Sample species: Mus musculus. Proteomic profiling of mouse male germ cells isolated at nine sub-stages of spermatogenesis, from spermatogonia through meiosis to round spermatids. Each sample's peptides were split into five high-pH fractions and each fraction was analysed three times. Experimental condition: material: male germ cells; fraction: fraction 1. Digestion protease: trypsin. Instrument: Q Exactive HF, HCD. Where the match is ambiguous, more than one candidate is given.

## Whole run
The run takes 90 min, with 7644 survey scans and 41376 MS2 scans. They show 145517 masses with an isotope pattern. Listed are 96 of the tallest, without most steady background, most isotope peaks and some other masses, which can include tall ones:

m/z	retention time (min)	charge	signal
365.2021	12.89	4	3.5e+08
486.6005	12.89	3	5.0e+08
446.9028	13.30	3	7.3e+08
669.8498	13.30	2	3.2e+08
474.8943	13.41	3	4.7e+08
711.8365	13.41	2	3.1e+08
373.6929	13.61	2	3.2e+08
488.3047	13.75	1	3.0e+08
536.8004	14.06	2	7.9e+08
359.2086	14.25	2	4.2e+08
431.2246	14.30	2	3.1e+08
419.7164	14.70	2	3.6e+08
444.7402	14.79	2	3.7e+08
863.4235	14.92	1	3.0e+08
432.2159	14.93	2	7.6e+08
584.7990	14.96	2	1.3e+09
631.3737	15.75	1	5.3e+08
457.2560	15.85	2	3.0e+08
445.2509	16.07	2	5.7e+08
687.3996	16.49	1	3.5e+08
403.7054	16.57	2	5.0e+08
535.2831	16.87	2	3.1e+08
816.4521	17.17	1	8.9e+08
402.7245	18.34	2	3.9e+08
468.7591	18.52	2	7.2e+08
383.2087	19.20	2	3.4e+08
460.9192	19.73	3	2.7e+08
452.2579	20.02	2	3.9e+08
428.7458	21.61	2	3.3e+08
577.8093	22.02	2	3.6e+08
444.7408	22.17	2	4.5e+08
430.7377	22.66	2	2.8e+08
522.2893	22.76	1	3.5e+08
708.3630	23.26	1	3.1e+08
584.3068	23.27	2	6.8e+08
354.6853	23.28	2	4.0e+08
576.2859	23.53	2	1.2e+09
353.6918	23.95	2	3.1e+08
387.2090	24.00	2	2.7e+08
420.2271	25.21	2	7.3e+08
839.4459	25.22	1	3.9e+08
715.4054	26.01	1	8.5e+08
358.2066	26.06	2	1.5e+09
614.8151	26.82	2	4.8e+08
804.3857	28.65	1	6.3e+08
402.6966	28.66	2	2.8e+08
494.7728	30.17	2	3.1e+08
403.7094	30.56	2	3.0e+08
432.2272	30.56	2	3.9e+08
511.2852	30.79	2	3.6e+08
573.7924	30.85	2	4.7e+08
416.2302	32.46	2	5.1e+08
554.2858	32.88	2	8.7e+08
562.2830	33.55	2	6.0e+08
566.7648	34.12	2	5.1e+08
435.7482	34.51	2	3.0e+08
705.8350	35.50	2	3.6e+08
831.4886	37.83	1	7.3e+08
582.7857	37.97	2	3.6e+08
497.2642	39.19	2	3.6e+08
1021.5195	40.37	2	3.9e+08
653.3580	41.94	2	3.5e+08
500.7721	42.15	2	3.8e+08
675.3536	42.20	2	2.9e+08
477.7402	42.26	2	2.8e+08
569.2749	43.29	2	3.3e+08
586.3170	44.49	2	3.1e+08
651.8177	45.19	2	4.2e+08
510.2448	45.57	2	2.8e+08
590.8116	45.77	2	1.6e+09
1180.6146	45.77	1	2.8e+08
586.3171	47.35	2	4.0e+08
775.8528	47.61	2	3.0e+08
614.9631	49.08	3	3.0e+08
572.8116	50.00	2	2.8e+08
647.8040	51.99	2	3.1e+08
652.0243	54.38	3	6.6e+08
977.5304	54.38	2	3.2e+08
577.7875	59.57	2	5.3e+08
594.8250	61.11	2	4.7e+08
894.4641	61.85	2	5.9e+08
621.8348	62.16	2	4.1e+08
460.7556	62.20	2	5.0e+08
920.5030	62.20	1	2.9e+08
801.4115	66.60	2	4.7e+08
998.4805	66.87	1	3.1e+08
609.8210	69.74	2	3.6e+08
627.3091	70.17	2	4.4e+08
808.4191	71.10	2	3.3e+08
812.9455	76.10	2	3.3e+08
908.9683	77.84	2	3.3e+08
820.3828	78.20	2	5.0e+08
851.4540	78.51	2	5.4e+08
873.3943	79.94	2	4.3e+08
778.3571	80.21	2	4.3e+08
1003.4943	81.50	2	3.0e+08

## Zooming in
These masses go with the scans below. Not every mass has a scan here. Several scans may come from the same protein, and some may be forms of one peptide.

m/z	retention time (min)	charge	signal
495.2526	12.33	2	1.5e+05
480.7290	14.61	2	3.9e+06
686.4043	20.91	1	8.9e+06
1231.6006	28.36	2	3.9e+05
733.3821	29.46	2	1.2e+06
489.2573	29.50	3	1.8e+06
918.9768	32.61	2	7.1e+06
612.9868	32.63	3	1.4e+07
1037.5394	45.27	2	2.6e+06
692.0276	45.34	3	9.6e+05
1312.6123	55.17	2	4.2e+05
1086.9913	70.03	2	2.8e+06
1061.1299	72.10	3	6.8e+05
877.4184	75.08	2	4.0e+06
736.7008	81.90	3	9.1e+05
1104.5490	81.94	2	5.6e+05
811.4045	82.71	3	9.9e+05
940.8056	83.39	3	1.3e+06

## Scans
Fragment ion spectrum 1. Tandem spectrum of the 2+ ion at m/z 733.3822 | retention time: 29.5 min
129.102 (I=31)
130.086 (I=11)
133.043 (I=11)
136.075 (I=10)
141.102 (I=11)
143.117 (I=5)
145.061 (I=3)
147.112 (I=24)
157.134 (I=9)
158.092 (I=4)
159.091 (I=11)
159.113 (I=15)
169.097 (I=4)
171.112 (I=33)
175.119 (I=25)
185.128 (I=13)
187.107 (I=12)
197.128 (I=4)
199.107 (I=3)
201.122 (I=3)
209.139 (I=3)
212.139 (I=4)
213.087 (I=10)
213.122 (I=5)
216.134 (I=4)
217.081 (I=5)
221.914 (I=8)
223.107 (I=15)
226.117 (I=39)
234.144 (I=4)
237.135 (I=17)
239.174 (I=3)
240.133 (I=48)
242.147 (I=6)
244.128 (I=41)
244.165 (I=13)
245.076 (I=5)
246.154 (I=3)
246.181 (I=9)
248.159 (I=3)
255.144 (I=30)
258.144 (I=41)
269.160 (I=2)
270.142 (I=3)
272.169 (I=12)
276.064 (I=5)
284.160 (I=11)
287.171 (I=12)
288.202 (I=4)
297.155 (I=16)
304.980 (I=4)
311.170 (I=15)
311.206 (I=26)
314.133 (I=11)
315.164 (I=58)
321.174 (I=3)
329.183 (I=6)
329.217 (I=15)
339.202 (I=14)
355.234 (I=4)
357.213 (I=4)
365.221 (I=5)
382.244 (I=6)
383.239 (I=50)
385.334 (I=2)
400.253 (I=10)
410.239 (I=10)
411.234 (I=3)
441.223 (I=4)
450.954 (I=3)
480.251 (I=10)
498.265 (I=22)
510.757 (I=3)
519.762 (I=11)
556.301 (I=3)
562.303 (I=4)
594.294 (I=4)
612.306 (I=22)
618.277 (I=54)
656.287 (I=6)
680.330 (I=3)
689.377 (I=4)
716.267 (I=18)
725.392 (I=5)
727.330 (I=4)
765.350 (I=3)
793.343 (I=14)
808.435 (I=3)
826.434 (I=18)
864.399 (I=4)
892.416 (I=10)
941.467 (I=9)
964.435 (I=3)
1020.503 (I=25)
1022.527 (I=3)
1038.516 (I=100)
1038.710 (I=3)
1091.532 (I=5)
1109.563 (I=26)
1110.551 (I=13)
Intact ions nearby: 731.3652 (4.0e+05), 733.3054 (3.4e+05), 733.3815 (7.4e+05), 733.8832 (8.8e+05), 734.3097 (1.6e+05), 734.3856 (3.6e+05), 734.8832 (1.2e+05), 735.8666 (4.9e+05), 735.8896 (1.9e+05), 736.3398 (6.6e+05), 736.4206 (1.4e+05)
Match: IGSVAPDTINN[+0.9840]HVK - 98%
Labelled peaks:
m/z 129.10: y(1)-H2O
m/z 130.09: y(1)-NH3
m/z 143.12: a(2)
m/z 147.11: y(1)
m/z 171.11: b(2)
m/z 226.12: internal GSV-H2O
m/z 240.13: b(3)-H2O
m/z 244.13: internal GSV
m/z 246.18: y(2)
m/z 258.14: b(3)
m/z 311.17: internal TIN-H2O
m/z 314.13: internal PDT
m/z 315.16: internal GSVA
m/z 329.18: internal TIN
m/z 329.22: a(4)
m/z 339.20: b(4)-H2O
m/z 357.21: b(4)
m/z 383.24: y(3)
m/z 410.24: b(5)-H2O
m/z 480.25: y(4)-H2O
m/z 498.27: y(4)
m/z 510.76: y(9)-H2O^2+
m/z 519.76: y(9)^2+
m/z 612.31: y(5)
m/z 656.29: internal PDTINN[+0.9840]
m/z 725.39: y(6)
m/z 808.44: y(7)-H2O
m/z 826.43: y(7)
m/z 941.47: y(8)
m/z 1020.50: y(9)-H2O
m/z 1038.52: y(9)
m/z 1109.56: y(10)

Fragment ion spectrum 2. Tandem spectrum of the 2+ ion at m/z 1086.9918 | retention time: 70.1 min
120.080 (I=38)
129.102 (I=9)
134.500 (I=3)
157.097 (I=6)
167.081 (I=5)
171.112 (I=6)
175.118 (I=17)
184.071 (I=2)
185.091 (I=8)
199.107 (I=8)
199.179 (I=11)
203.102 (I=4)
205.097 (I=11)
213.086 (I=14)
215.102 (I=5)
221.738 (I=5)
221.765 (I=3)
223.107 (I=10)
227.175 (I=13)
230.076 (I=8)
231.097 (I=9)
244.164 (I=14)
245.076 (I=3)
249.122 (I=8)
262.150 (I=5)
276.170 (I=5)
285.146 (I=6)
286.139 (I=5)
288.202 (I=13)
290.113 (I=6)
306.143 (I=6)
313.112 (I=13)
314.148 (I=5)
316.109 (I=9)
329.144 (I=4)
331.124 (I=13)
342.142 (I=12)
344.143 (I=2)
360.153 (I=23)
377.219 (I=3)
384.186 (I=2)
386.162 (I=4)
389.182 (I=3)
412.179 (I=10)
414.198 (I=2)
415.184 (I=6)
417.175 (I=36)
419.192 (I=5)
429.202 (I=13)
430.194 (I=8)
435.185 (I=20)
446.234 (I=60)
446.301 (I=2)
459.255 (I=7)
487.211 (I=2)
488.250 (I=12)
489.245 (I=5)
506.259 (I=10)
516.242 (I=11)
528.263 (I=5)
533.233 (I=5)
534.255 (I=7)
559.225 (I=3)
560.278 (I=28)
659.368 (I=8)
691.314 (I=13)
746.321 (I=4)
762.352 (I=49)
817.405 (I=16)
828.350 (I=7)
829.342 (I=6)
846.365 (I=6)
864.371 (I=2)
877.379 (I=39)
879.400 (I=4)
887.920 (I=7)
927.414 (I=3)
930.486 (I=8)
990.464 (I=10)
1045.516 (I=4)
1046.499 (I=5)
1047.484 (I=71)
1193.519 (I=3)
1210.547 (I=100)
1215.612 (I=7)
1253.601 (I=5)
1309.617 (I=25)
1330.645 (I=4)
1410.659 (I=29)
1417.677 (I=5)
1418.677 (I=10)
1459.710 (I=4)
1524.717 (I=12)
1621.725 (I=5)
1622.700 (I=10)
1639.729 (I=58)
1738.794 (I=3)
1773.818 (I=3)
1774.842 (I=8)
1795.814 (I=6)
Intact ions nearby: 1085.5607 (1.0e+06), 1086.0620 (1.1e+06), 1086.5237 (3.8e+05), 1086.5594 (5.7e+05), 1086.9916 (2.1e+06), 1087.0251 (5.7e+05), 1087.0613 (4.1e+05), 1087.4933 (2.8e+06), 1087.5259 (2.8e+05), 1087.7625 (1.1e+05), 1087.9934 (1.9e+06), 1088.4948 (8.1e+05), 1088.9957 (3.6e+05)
Match: ETFGVN[+0.9840]NTVYGIDAMNPSSR - 90% or ETFGVNN[+0.9840]TVYGIDAMNPSSR - 10%
Labelled peaks, taking the likeliest candidate:
m/z 120.08: imm(F)
m/z 129.10: internal GV-CO
m/z 157.10: internal GV
m/z 167.08: internal PS-H2O
m/z 171.11: internal GI
m/z 175.12: y(1)
m/z 185.09: internal PS
m/z 203.10: a(2)
m/z 205.10: internal FG
m/z 213.09: b(2)-H2O
m/z 215.10: internal VN[+0.9840]
m/z 230.08: internal N[+0.9840]N
m/z 231.10: b(2)
m/z 249.12: internal TF
m/z 262.15: y(2)
m/z 286.14: internal GID
m/z 306.14: internal TFG
m/z 313.11: internal N[+0.9840]NT-H2O
m/z 329.14: internal VN[+0.9840]N
m/z 331.12: internal N[+0.9840]NT
m/z 360.15: b(3)-H2O
m/z 417.18: b(4)-H2O
m/z 419.19: internal FGVN[+0.9840]
m/z 430.19: internal VN[+0.9840]NT
m/z 435.19: b(4)
m/z 446.23: y(4)
m/z 506.26: a(5)
m/z 516.24: b(5)-H2O
m/z 534.26: b(5)
m/z 560.28: y(5)
m/z 691.31: y(6)
m/z 762.35: y(7)
m/z 846.37: b(8)-H2O
m/z 864.37: b(8)
m/z 877.38: y(8)
m/z 990.46: y(9)
m/z 1047.48: y(10)
m/z 1193.52: y(11)-NH3
m/z 1210.55: y(11)
m/z 1309.62: y(12)
m/z 1410.66: y(13)
m/z 1524.72: y(14)
m/z 1621.73: y(15)-H2O
m/z 1622.70: y(15)-NH3
m/z 1639.73: y(15)
m/z 1738.79: y(16)
m/z 1795.81: y(17)

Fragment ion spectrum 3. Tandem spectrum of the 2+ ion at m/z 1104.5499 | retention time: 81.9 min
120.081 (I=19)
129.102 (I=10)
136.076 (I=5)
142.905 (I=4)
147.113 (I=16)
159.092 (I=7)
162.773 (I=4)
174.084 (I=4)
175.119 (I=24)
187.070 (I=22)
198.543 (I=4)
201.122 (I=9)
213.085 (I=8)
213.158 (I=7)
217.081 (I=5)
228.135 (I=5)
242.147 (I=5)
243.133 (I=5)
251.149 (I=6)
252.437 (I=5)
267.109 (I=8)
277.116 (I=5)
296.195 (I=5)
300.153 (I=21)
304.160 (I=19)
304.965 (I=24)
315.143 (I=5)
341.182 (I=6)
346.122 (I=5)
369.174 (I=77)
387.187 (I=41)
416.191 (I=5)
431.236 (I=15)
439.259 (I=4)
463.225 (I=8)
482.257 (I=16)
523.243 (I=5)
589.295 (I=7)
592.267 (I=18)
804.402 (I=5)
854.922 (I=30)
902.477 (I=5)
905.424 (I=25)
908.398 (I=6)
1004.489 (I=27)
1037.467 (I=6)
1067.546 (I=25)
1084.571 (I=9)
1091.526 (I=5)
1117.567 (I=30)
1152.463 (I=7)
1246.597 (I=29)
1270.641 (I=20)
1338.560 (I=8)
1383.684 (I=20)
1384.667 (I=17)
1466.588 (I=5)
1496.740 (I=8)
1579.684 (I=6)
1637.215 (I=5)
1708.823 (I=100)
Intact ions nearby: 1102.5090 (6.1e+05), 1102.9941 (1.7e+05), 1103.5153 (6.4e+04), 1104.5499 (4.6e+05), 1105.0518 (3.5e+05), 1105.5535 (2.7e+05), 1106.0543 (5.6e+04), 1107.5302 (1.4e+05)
Match: ADLSIPDLHEIVTEELEER - 99%
Labelled peaks:
m/z 175.12: y(1)
m/z 187.07: b(2)
m/z 201.12: internal LS
m/z 213.09: internal PD
m/z 213.16: internal IV
m/z 243.13: internal EI
m/z 251.15: internal LH
m/z 267.11: internal HE
m/z 300.15: b(3)
m/z 304.16: y(2)
m/z 369.17: b(4)-H2O
m/z 387.19: b(4)
m/z 463.23: internal PDLH
m/z 482.26: b(5)-H2O
m/z 592.27: internal PDLHE
m/z 854.92: y(14)^2+
m/z 905.42: y(7)
m/z 1004.49: y(8)
m/z 1091.53: b(10)
m/z 1117.57: y(9)
m/z 1246.60: y(10)
m/z 1383.68: y(11)
m/z 1496.74: y(12)
m/z 1708.82: y(14)

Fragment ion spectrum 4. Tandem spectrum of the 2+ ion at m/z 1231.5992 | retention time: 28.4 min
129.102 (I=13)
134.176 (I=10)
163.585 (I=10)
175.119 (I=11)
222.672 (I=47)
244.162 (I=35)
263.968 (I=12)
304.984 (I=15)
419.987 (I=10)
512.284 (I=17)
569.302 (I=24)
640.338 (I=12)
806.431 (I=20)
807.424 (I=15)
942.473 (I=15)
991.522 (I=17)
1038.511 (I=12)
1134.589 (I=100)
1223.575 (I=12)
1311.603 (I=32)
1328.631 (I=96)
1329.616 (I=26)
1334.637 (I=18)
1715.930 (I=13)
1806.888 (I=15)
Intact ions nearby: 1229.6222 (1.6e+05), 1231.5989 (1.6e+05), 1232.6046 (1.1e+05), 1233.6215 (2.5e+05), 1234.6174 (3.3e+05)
Match: QEEPPPGPQRPDPPASAAAGPGNPK - 60%
Labelled peaks:
m/z 129.10: y(1)-H2O
m/z 244.16: y(2)
m/z 512.28: y(5)
m/z 569.30: y(6)
m/z 640.34: y(7)
m/z 1134.59: y(13)
m/z 1311.60: b(12)-NH3
m/z 1328.63: b(12)

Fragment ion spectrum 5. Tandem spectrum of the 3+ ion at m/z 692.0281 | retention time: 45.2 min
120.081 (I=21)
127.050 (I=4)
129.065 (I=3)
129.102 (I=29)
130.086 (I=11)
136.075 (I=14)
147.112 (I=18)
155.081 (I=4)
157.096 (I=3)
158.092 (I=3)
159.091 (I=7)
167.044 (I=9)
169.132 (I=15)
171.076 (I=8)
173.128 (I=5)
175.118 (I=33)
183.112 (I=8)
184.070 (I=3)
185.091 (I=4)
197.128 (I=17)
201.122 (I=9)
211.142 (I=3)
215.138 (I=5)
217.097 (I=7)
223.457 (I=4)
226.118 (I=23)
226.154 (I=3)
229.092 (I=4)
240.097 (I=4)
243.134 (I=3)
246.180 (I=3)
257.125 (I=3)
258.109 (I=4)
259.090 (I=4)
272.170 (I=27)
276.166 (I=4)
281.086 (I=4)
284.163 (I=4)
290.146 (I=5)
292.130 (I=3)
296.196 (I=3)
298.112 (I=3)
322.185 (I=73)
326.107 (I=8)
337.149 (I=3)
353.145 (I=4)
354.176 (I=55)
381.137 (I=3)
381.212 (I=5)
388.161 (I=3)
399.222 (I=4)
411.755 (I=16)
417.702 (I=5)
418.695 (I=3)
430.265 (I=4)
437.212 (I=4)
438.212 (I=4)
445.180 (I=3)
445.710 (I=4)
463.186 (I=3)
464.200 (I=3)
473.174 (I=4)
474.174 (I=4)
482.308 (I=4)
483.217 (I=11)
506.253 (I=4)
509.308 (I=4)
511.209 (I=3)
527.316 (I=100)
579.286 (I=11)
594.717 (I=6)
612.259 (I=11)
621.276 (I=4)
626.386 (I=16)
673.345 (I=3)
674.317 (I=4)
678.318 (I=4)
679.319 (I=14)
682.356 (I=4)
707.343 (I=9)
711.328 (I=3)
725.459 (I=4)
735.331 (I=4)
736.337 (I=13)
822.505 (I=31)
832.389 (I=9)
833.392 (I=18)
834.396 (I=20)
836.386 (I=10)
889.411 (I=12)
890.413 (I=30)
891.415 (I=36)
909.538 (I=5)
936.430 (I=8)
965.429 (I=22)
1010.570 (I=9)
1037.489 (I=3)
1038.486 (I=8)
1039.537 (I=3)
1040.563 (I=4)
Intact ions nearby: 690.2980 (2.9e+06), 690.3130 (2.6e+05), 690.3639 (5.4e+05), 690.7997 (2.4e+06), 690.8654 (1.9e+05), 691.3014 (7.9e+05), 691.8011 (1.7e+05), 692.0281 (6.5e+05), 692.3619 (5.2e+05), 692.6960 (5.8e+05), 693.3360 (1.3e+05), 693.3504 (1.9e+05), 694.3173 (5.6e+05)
Match: PQQPQQEEVTSPVVPPSVK - 99%
Labelled peaks:
m/z 129.10: y(1)-H2O
m/z 130.09: y(1)-NH3
m/z 147.11: y(1)
m/z 226.12: b(2)
m/z 246.18: y(2)
m/z 296.20: internal PVV
m/z 337.15: b(3)-NH3
m/z 354.18: b(3)
m/z 381.21: internal VPPS
m/z 411.76: y(8)^2+
m/z 430.27: y(4)
m/z 483.22: internal PQQE
m/z 509.31: y(5)-H2O
m/z 527.32: y(5)
m/z 579.29: b(5)
m/z 612.26: internal PQQEE
m/z 626.39: y(6)
m/z 707.34: b(6)
m/z 711.33: internal PQQEEV
m/z 725.46: y(7)
m/z 822.51: y(8)
m/z 836.39: b(7)
m/z 909.54: y(9)
m/z 965.43: b(8)

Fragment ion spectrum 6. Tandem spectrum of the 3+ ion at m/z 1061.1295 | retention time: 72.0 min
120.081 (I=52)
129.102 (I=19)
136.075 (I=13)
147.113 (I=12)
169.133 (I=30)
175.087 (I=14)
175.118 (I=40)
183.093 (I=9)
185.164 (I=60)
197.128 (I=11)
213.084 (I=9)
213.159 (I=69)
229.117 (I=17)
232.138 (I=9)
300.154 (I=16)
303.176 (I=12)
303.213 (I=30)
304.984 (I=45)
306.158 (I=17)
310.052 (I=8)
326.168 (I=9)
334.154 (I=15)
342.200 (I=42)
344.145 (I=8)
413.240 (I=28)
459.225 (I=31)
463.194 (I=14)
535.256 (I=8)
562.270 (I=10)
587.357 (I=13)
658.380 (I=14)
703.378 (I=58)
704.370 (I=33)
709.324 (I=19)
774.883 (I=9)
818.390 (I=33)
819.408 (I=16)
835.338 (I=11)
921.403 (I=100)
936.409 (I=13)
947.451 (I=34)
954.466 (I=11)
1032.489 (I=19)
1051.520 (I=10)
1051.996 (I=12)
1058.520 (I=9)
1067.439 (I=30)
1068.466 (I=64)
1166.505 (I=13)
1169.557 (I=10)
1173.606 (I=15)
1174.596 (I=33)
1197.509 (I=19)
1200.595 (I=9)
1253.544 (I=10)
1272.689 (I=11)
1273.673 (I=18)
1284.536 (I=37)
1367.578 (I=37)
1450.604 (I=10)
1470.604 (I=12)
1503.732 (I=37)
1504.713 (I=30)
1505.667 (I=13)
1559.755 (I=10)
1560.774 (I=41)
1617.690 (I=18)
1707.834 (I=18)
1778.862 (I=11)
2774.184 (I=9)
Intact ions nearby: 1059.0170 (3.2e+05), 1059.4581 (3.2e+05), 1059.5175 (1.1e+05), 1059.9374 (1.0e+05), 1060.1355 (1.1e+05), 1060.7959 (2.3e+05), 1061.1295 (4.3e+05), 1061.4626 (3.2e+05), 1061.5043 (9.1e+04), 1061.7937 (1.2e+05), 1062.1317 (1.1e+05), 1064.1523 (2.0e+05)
Match: KGSQMSTDTMVSNPVFDASEFPDNYEAGR at M+1 - 99%
Labelled peaks:
m/z 120.08: imm(F)
m/z 136.08: imm(Y)
m/z 175.12: y(1)
m/z 232.14: y(2)
m/z 303.18: y(3)
m/z 459.23: internal PVFD
m/z 709.32: y(6)
m/z 921.40: y(8)
m/z 936.41: b(9)
m/z 1067.44: b(10)
m/z 1068.47: y(9)
m/z 1166.51: b(11)
m/z 1197.51: y(10)
m/z 1253.54: b(12)
m/z 1284.54: y(11)
m/z 1367.58: b(13)
m/z 1470.60: y(13)
m/z 1617.69: y(14)

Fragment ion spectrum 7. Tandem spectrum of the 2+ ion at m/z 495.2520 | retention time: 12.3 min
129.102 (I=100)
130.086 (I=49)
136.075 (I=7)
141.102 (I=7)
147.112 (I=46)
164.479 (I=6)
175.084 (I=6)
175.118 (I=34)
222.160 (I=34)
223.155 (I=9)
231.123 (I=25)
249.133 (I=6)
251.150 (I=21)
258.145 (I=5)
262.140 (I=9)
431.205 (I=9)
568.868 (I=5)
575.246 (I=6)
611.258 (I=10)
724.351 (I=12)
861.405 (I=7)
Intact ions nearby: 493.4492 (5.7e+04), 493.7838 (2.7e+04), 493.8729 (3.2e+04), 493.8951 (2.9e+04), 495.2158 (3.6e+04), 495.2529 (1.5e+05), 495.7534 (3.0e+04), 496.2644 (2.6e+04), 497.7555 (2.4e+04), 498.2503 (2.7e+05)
Match: KHLEGYDK - 99%
Labelled peaks:
m/z 129.10: y(1)-H2O
m/z 130.09: y(1)-NH3
m/z 136.08: imm(Y)
m/z 147.11: y(1)
m/z 249.13: b(2)-NH3
m/z 262.14: y(2)
m/z 431.21: y(7)^2+
m/z 611.26: y(5)
m/z 724.35: y(6)
m/z 861.41: y(7)

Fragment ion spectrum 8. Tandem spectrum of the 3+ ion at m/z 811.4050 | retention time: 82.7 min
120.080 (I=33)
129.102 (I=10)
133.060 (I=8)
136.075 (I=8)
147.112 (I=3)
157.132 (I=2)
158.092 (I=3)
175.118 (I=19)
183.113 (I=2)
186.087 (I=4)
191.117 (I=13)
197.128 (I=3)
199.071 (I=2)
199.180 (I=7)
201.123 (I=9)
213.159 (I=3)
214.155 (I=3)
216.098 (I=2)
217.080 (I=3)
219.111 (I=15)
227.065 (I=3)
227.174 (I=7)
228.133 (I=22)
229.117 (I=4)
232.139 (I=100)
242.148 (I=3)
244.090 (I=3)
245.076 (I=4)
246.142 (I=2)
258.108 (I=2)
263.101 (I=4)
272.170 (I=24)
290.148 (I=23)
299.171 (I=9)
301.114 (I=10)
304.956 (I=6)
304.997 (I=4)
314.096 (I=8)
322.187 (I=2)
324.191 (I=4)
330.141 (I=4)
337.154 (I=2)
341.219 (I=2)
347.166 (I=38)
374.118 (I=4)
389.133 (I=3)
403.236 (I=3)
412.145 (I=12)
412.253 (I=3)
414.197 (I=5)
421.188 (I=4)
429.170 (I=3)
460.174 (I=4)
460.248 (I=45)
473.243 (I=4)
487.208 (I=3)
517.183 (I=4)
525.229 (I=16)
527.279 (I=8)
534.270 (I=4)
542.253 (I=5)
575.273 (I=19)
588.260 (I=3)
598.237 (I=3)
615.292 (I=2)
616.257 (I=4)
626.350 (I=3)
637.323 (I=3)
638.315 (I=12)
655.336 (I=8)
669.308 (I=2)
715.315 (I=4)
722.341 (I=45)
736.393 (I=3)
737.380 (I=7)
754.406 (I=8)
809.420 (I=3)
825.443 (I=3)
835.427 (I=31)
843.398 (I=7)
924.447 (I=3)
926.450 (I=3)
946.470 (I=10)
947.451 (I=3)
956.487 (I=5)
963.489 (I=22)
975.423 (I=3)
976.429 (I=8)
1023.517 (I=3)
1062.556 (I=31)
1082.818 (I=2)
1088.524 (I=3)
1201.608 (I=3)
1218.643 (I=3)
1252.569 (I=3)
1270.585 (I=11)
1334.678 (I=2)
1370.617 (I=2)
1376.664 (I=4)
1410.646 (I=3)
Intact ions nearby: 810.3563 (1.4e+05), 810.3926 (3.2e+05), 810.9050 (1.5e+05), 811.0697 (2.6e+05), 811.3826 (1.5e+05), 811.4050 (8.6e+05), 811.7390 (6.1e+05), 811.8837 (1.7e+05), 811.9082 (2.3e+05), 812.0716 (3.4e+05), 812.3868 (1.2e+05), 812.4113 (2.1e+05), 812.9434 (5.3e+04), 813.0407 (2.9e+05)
Match: QDGQLLVAGSEDGVVQLFDIN[+0.9840]GR at M+1 - 90%
Labelled peaks:
m/z 120.08: imm(F)
m/z 158.09: y(1)-NH3
m/z 175.12: y(1)
m/z 186.09: internal GQ
m/z 199.07: internal SE-H2O
m/z 199.18: internal LL-CO
m/z 201.12: internal DI-CO
m/z 213.16: internal LV
m/z 214.16: internal QL-CO
m/z 216.10: a(2)
m/z 217.08: internal SE
m/z 227.07: b(2)-NH3
m/z 227.17: internal LL
m/z 228.13: internal VQ
m/z 229.12: internal DI
m/z 232.14: y(2)
m/z 242.15: internal QL
m/z 244.09: b(2)
m/z 245.08: internal ED
m/z 263.10: internal FD
m/z 299.17: internal GQL
m/z 301.11: b(3)
m/z 330.14: y(3)-NH3
m/z 341.22: internal VQL
m/z 347.17: y(3)
m/z 412.15: b(4)-NH3
m/z 412.25: internal GQLL
m/z 414.20: internal DGQL
m/z 429.17: b(4)
m/z 460.25: y(4)
m/z 473.24: y(8)-H2O^2+
m/z 525.23: b(5)-NH3
m/z 542.25: b(5)
m/z 575.27: y(5)
m/z 637.32: b(6)-H2O
m/z 638.32: b(6)-NH3
m/z 655.34: b(6)
m/z 722.34: y(6)
m/z 736.39: b(7)-H2O
m/z 737.38: b(7)-NH3
m/z 754.41: b(7)
m/z 825.44: b(8)
m/z 835.43: y(7)
m/z 963.49: y(8)
m/z 1062.56: y(9)
m/z 1201.61: y(11)-NH3
m/z 1218.64: y(11)
m/z 1252.57: b(13)-H2O
m/z 1270.59: b(13)

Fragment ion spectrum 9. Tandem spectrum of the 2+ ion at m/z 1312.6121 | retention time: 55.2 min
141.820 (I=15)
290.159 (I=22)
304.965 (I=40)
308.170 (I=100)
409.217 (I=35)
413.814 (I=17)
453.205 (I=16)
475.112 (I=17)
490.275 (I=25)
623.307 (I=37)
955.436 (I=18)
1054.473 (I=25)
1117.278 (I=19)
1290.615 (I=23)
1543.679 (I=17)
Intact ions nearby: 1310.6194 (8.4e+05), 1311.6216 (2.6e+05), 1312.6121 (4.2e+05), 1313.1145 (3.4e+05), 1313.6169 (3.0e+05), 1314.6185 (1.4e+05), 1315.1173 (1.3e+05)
Match: AVHTVDFTADNYHVVSGADDYTVK - 60%
Labelled peaks:
m/z 290.16: b(3)-H2O
m/z 308.17: b(3)
m/z 409.22: b(4)
m/z 453.21: internal HTVD
m/z 490.28: b(5)-H2O
m/z 623.31: b(6)
m/z 955.44: y(9)
m/z 1290.62: y(12)

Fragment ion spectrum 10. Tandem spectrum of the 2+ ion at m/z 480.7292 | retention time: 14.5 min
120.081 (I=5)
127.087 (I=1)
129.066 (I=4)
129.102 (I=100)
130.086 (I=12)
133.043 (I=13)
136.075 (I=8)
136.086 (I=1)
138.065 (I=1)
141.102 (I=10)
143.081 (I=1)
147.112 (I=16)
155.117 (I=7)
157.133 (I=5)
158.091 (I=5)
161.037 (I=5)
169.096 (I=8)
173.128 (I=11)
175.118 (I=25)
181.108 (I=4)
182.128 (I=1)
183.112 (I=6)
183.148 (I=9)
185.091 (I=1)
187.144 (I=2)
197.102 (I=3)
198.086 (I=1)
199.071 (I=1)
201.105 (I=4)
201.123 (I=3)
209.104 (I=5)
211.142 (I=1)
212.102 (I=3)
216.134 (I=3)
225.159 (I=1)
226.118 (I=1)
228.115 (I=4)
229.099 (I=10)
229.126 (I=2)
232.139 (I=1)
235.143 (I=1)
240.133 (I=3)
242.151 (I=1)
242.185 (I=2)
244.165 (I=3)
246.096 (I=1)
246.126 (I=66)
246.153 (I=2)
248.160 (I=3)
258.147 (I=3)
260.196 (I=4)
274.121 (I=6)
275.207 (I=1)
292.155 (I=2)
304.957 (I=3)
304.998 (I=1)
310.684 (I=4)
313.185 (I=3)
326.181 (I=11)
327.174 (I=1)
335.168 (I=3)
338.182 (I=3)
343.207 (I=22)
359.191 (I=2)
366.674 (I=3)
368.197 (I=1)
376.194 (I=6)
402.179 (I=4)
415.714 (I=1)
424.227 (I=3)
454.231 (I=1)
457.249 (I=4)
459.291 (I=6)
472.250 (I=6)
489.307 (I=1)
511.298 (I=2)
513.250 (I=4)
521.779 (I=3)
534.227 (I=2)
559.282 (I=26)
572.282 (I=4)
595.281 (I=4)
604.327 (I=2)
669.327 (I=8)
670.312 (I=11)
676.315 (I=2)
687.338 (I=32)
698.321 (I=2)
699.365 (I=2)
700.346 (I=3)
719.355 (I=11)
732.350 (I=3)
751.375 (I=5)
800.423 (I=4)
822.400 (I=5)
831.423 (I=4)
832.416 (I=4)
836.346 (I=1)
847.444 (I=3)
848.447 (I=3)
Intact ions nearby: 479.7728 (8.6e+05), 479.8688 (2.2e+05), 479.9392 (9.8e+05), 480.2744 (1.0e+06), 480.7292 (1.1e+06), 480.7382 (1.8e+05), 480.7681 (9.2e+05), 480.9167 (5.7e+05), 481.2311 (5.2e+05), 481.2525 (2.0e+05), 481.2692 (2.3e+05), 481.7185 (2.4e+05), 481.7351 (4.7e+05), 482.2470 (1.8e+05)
Match: C[+57.0215]LQSEPAR - 99%
Labelled peaks:
m/z 133.04: a(1)
m/z 158.09: y(1)-NH3
m/z 175.12: y(1)
m/z 228.12: y(4)-NH3^2+
m/z 229.13: y(2)-NH3
m/z 246.13: a(2)
m/z 246.15: y(2)
m/z 274.12: b(2)
m/z 326.18: y(3)-NH3
m/z 335.17: y(6)-H2O^2+
m/z 343.21: y(3)
m/z 402.18: b(3)
m/z 472.25: y(4)
m/z 559.28: y(5)
m/z 669.33: y(6)-H2O
m/z 670.31: y(6)-NH3
m/z 687.34: y(6)
m/z 800.42: y(7)

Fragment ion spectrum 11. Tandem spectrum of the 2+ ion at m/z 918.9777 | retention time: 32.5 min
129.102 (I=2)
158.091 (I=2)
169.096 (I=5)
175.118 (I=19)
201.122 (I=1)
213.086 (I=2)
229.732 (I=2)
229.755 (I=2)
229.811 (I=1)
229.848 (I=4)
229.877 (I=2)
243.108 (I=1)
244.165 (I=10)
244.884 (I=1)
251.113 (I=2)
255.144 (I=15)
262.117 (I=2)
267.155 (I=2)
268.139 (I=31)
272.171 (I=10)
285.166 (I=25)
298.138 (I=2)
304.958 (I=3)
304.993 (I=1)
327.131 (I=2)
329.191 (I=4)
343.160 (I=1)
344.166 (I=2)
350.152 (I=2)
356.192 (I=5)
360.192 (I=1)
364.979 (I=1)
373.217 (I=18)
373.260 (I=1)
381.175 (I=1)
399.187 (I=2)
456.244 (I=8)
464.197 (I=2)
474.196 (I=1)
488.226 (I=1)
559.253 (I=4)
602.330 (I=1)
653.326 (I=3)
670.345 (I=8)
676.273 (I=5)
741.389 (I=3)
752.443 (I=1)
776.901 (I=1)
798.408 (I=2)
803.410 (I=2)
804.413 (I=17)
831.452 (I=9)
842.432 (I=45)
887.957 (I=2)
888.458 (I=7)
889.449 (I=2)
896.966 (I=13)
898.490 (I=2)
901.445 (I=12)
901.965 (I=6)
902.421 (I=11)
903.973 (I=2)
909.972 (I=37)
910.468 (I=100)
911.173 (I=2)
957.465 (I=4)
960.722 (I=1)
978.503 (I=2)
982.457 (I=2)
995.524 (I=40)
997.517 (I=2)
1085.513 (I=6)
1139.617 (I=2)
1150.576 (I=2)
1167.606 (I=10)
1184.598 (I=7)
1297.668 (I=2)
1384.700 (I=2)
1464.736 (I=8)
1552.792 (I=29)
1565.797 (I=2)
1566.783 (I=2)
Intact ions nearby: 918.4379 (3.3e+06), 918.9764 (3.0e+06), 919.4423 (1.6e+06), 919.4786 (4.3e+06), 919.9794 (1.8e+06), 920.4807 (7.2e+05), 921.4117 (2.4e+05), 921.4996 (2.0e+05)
Match: QRPASLVQDTAPAETPR - 99%
Labelled peaks:
m/z 158.09: y(1)-NH3
m/z 169.10: internal PA
m/z 175.12: y(1)
m/z 201.12: internal SL
m/z 255.14: y(2)-NH3
m/z 267.16: b(2)-H2O
m/z 268.14: b(2)-NH3
m/z 272.17: y(2)
m/z 285.17: b(2)
m/z 298.14: internal PAE
m/z 343.16: internal VQD
m/z 356.19: y(3)-NH3
m/z 373.22: y(3)
m/z 399.19: internal PAET
m/z 456.24: internal LVQD
m/z 653.33: y(6)-NH3
m/z 670.35: y(6)
m/z 741.39: y(7)
m/z 752.44: b(7)
m/z 776.90: y(15)^2+
m/z 842.43: y(8)
m/z 909.97: p-H2O^2+
m/z 910.47: p-NH3^2+
m/z 957.47: y(9)
m/z 978.50: b(9)-NH3
m/z 995.52: b(9)
m/z 1085.51: y(10)
m/z 1139.62: a(11)
m/z 1150.58: b(11)-NH3
m/z 1167.61: b(11)
m/z 1297.67: y(12)
m/z 1384.70: y(13)
m/z 1464.74: b(14)
m/z 1552.79: y(15)
m/z 1565.80: b(15)

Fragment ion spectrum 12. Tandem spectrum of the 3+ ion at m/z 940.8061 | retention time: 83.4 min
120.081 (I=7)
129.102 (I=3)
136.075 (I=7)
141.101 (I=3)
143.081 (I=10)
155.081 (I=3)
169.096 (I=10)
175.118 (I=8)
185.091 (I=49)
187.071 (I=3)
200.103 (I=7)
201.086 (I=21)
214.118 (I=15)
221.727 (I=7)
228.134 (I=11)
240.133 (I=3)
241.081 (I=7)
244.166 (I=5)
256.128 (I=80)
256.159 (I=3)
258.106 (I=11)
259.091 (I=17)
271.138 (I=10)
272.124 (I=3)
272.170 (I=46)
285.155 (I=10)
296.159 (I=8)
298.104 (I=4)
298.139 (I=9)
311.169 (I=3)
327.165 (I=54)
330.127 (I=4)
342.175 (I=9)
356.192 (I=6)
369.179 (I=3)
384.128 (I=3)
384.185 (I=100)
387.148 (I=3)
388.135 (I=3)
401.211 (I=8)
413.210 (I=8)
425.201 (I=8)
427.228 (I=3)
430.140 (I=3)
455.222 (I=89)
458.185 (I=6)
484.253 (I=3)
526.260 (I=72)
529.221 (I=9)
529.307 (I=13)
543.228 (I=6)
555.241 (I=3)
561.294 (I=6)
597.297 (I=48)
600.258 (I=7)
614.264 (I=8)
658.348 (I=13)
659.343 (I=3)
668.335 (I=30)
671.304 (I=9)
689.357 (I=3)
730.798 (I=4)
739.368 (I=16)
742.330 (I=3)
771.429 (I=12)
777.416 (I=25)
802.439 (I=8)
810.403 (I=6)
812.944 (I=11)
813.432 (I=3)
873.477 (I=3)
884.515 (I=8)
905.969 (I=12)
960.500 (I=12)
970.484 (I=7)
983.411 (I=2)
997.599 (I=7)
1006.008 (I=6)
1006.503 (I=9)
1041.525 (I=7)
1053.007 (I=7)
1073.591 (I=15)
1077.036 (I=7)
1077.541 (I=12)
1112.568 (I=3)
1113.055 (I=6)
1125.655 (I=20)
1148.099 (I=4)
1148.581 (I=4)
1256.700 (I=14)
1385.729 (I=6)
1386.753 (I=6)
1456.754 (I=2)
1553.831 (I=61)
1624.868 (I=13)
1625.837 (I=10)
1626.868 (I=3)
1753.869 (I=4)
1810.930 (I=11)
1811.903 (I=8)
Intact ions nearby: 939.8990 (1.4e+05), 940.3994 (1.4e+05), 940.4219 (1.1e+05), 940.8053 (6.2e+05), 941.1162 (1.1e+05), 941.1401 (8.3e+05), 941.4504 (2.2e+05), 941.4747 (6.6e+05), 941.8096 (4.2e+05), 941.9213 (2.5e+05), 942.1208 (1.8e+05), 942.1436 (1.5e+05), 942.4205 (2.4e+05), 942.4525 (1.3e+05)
Match: [+42.0106]-AAAAGAAAAAAAEGEAPAEMGALLLEKEPR - 99%
Labelled peaks:
m/z 141.10: internal AP-CO
m/z 143.08: internal AA
m/z 169.10: internal AP
m/z 175.12: y(1)
m/z 185.09: b(2)
m/z 187.07: internal EG
m/z 200.10: internal AAG
m/z 201.09: internal AE
m/z 214.12: internal AAA
m/z 228.13: a(3)
m/z 240.13: internal APA
m/z 256.13: b(3)
m/z 258.11: internal AEG
m/z 271.14: internal AAAG
m/z 272.12: internal AAE
m/z 272.17: y(2)
m/z 285.16: internal AAAA
m/z 298.14: internal EAP
m/z 327.17: b(4)
m/z 356.19: a(5)
m/z 384.19: b(5)
m/z 387.15: internal AEGE
m/z 401.21: y(3)
m/z 427.23: a(6)
m/z 455.22: b(6)
m/z 526.26: b(7)
m/z 529.31: y(4)
m/z 597.30: b(8)
m/z 658.35: y(5)
m/z 668.34: b(9)
m/z 739.37: b(10)
m/z 771.43: y(6)
m/z 777.42: y(14)^2+
m/z 810.40: b(11)
m/z 812.94: y(15)^2+
m/z 884.52: y(7)
m/z 905.97: y(17)^2+
m/z 970.48: y(18)^2+
m/z 997.60: y(8)
m/z 1006.01: y(19)^2+
m/z 1006.50: y(19)^2+ iso1
m/z 1041.53: y(20)^2+
m/z 1077.04: y(21)^2+
m/z 1077.54: y(21)^2+ iso1
m/z 1112.57: y(22)^2+
m/z 1125.66: y(10)
m/z 1256.70: y(11)
m/z 1385.73: y(12)
m/z 1553.83: y(14)
m/z 1624.87: y(15)
m/z 1810.93: y(17)

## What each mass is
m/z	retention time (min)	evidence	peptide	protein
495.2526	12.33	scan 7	KHLEGYDK	Utp15
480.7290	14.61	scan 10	C[+57.0215]LQSEPAR	Nrbp1
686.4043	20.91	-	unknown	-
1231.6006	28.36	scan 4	QEEPPPGPQRPDPPASAAAGPGNPK (uncertain)	Trir, if the peptide is right
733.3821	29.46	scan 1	IGSVAPDTINN[+0.9840]HVK	Nrbp1
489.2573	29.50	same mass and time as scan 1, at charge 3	IGSVAPDTINN[+0.9840]HVK	Nrbp1
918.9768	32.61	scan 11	QRPASLVQDTAPAETPR	Hmox1
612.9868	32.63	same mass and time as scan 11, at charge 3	QRPASLVQDTAPAETPR	Hmox1
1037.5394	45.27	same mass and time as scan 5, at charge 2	PQQPQQEEVTSPVVPPSVK	Nrbp1
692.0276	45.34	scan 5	PQQPQQEEVTSPVVPPSVK	Nrbp1
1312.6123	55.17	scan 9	AVHTVDFTADNYHVVSGADDYTVK (uncertain)	Utp15, if the peptide is right
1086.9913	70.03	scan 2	ETFGVN[+0.9840]NTVYGIDAMNPSSR (site uncertain)	Eif3j1 (or a close relative)
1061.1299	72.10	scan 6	KGSQMSTDTMVSNPVFDASEFPDNYEAGR at M+1	Ralgapb
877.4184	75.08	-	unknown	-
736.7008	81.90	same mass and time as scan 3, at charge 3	ADLSIPDLHEIVTEELEER	Ralgapb
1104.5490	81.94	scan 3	ADLSIPDLHEIVTEELEER	Ralgapb
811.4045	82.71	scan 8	QDGQLLVAGSEDGVVQLFDIN[+0.9840]GR at M+1	Utp15
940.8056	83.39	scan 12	[+42.0106]-AAAAGAAAAAAAEGEAPAEMGALLLEKEPR	Ehmt2

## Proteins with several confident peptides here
- Scans 1, 5 and 10: 3 peptides of Nuclear receptor-binding protein (Nrbp1, Q99J45). These scans cover residues 218-231, 307-314 and 412-430 of its 535 residues.
- Scans 3 and 6: 2 peptides of Ral GTPase-activating protein subunit beta (Ralgapb, Q8BQZ4). These scans cover residues 497-525 and 1029-1047 of its 1484 residues.
- Scans 7 and 8: 2 peptides of U3 small nucleolar RNA-associated protein 15 homolog (Utp15, Q8C7V3). These scans cover residues 90-112 and 359-366 of its 528 residues. Scan 9 may belong here too.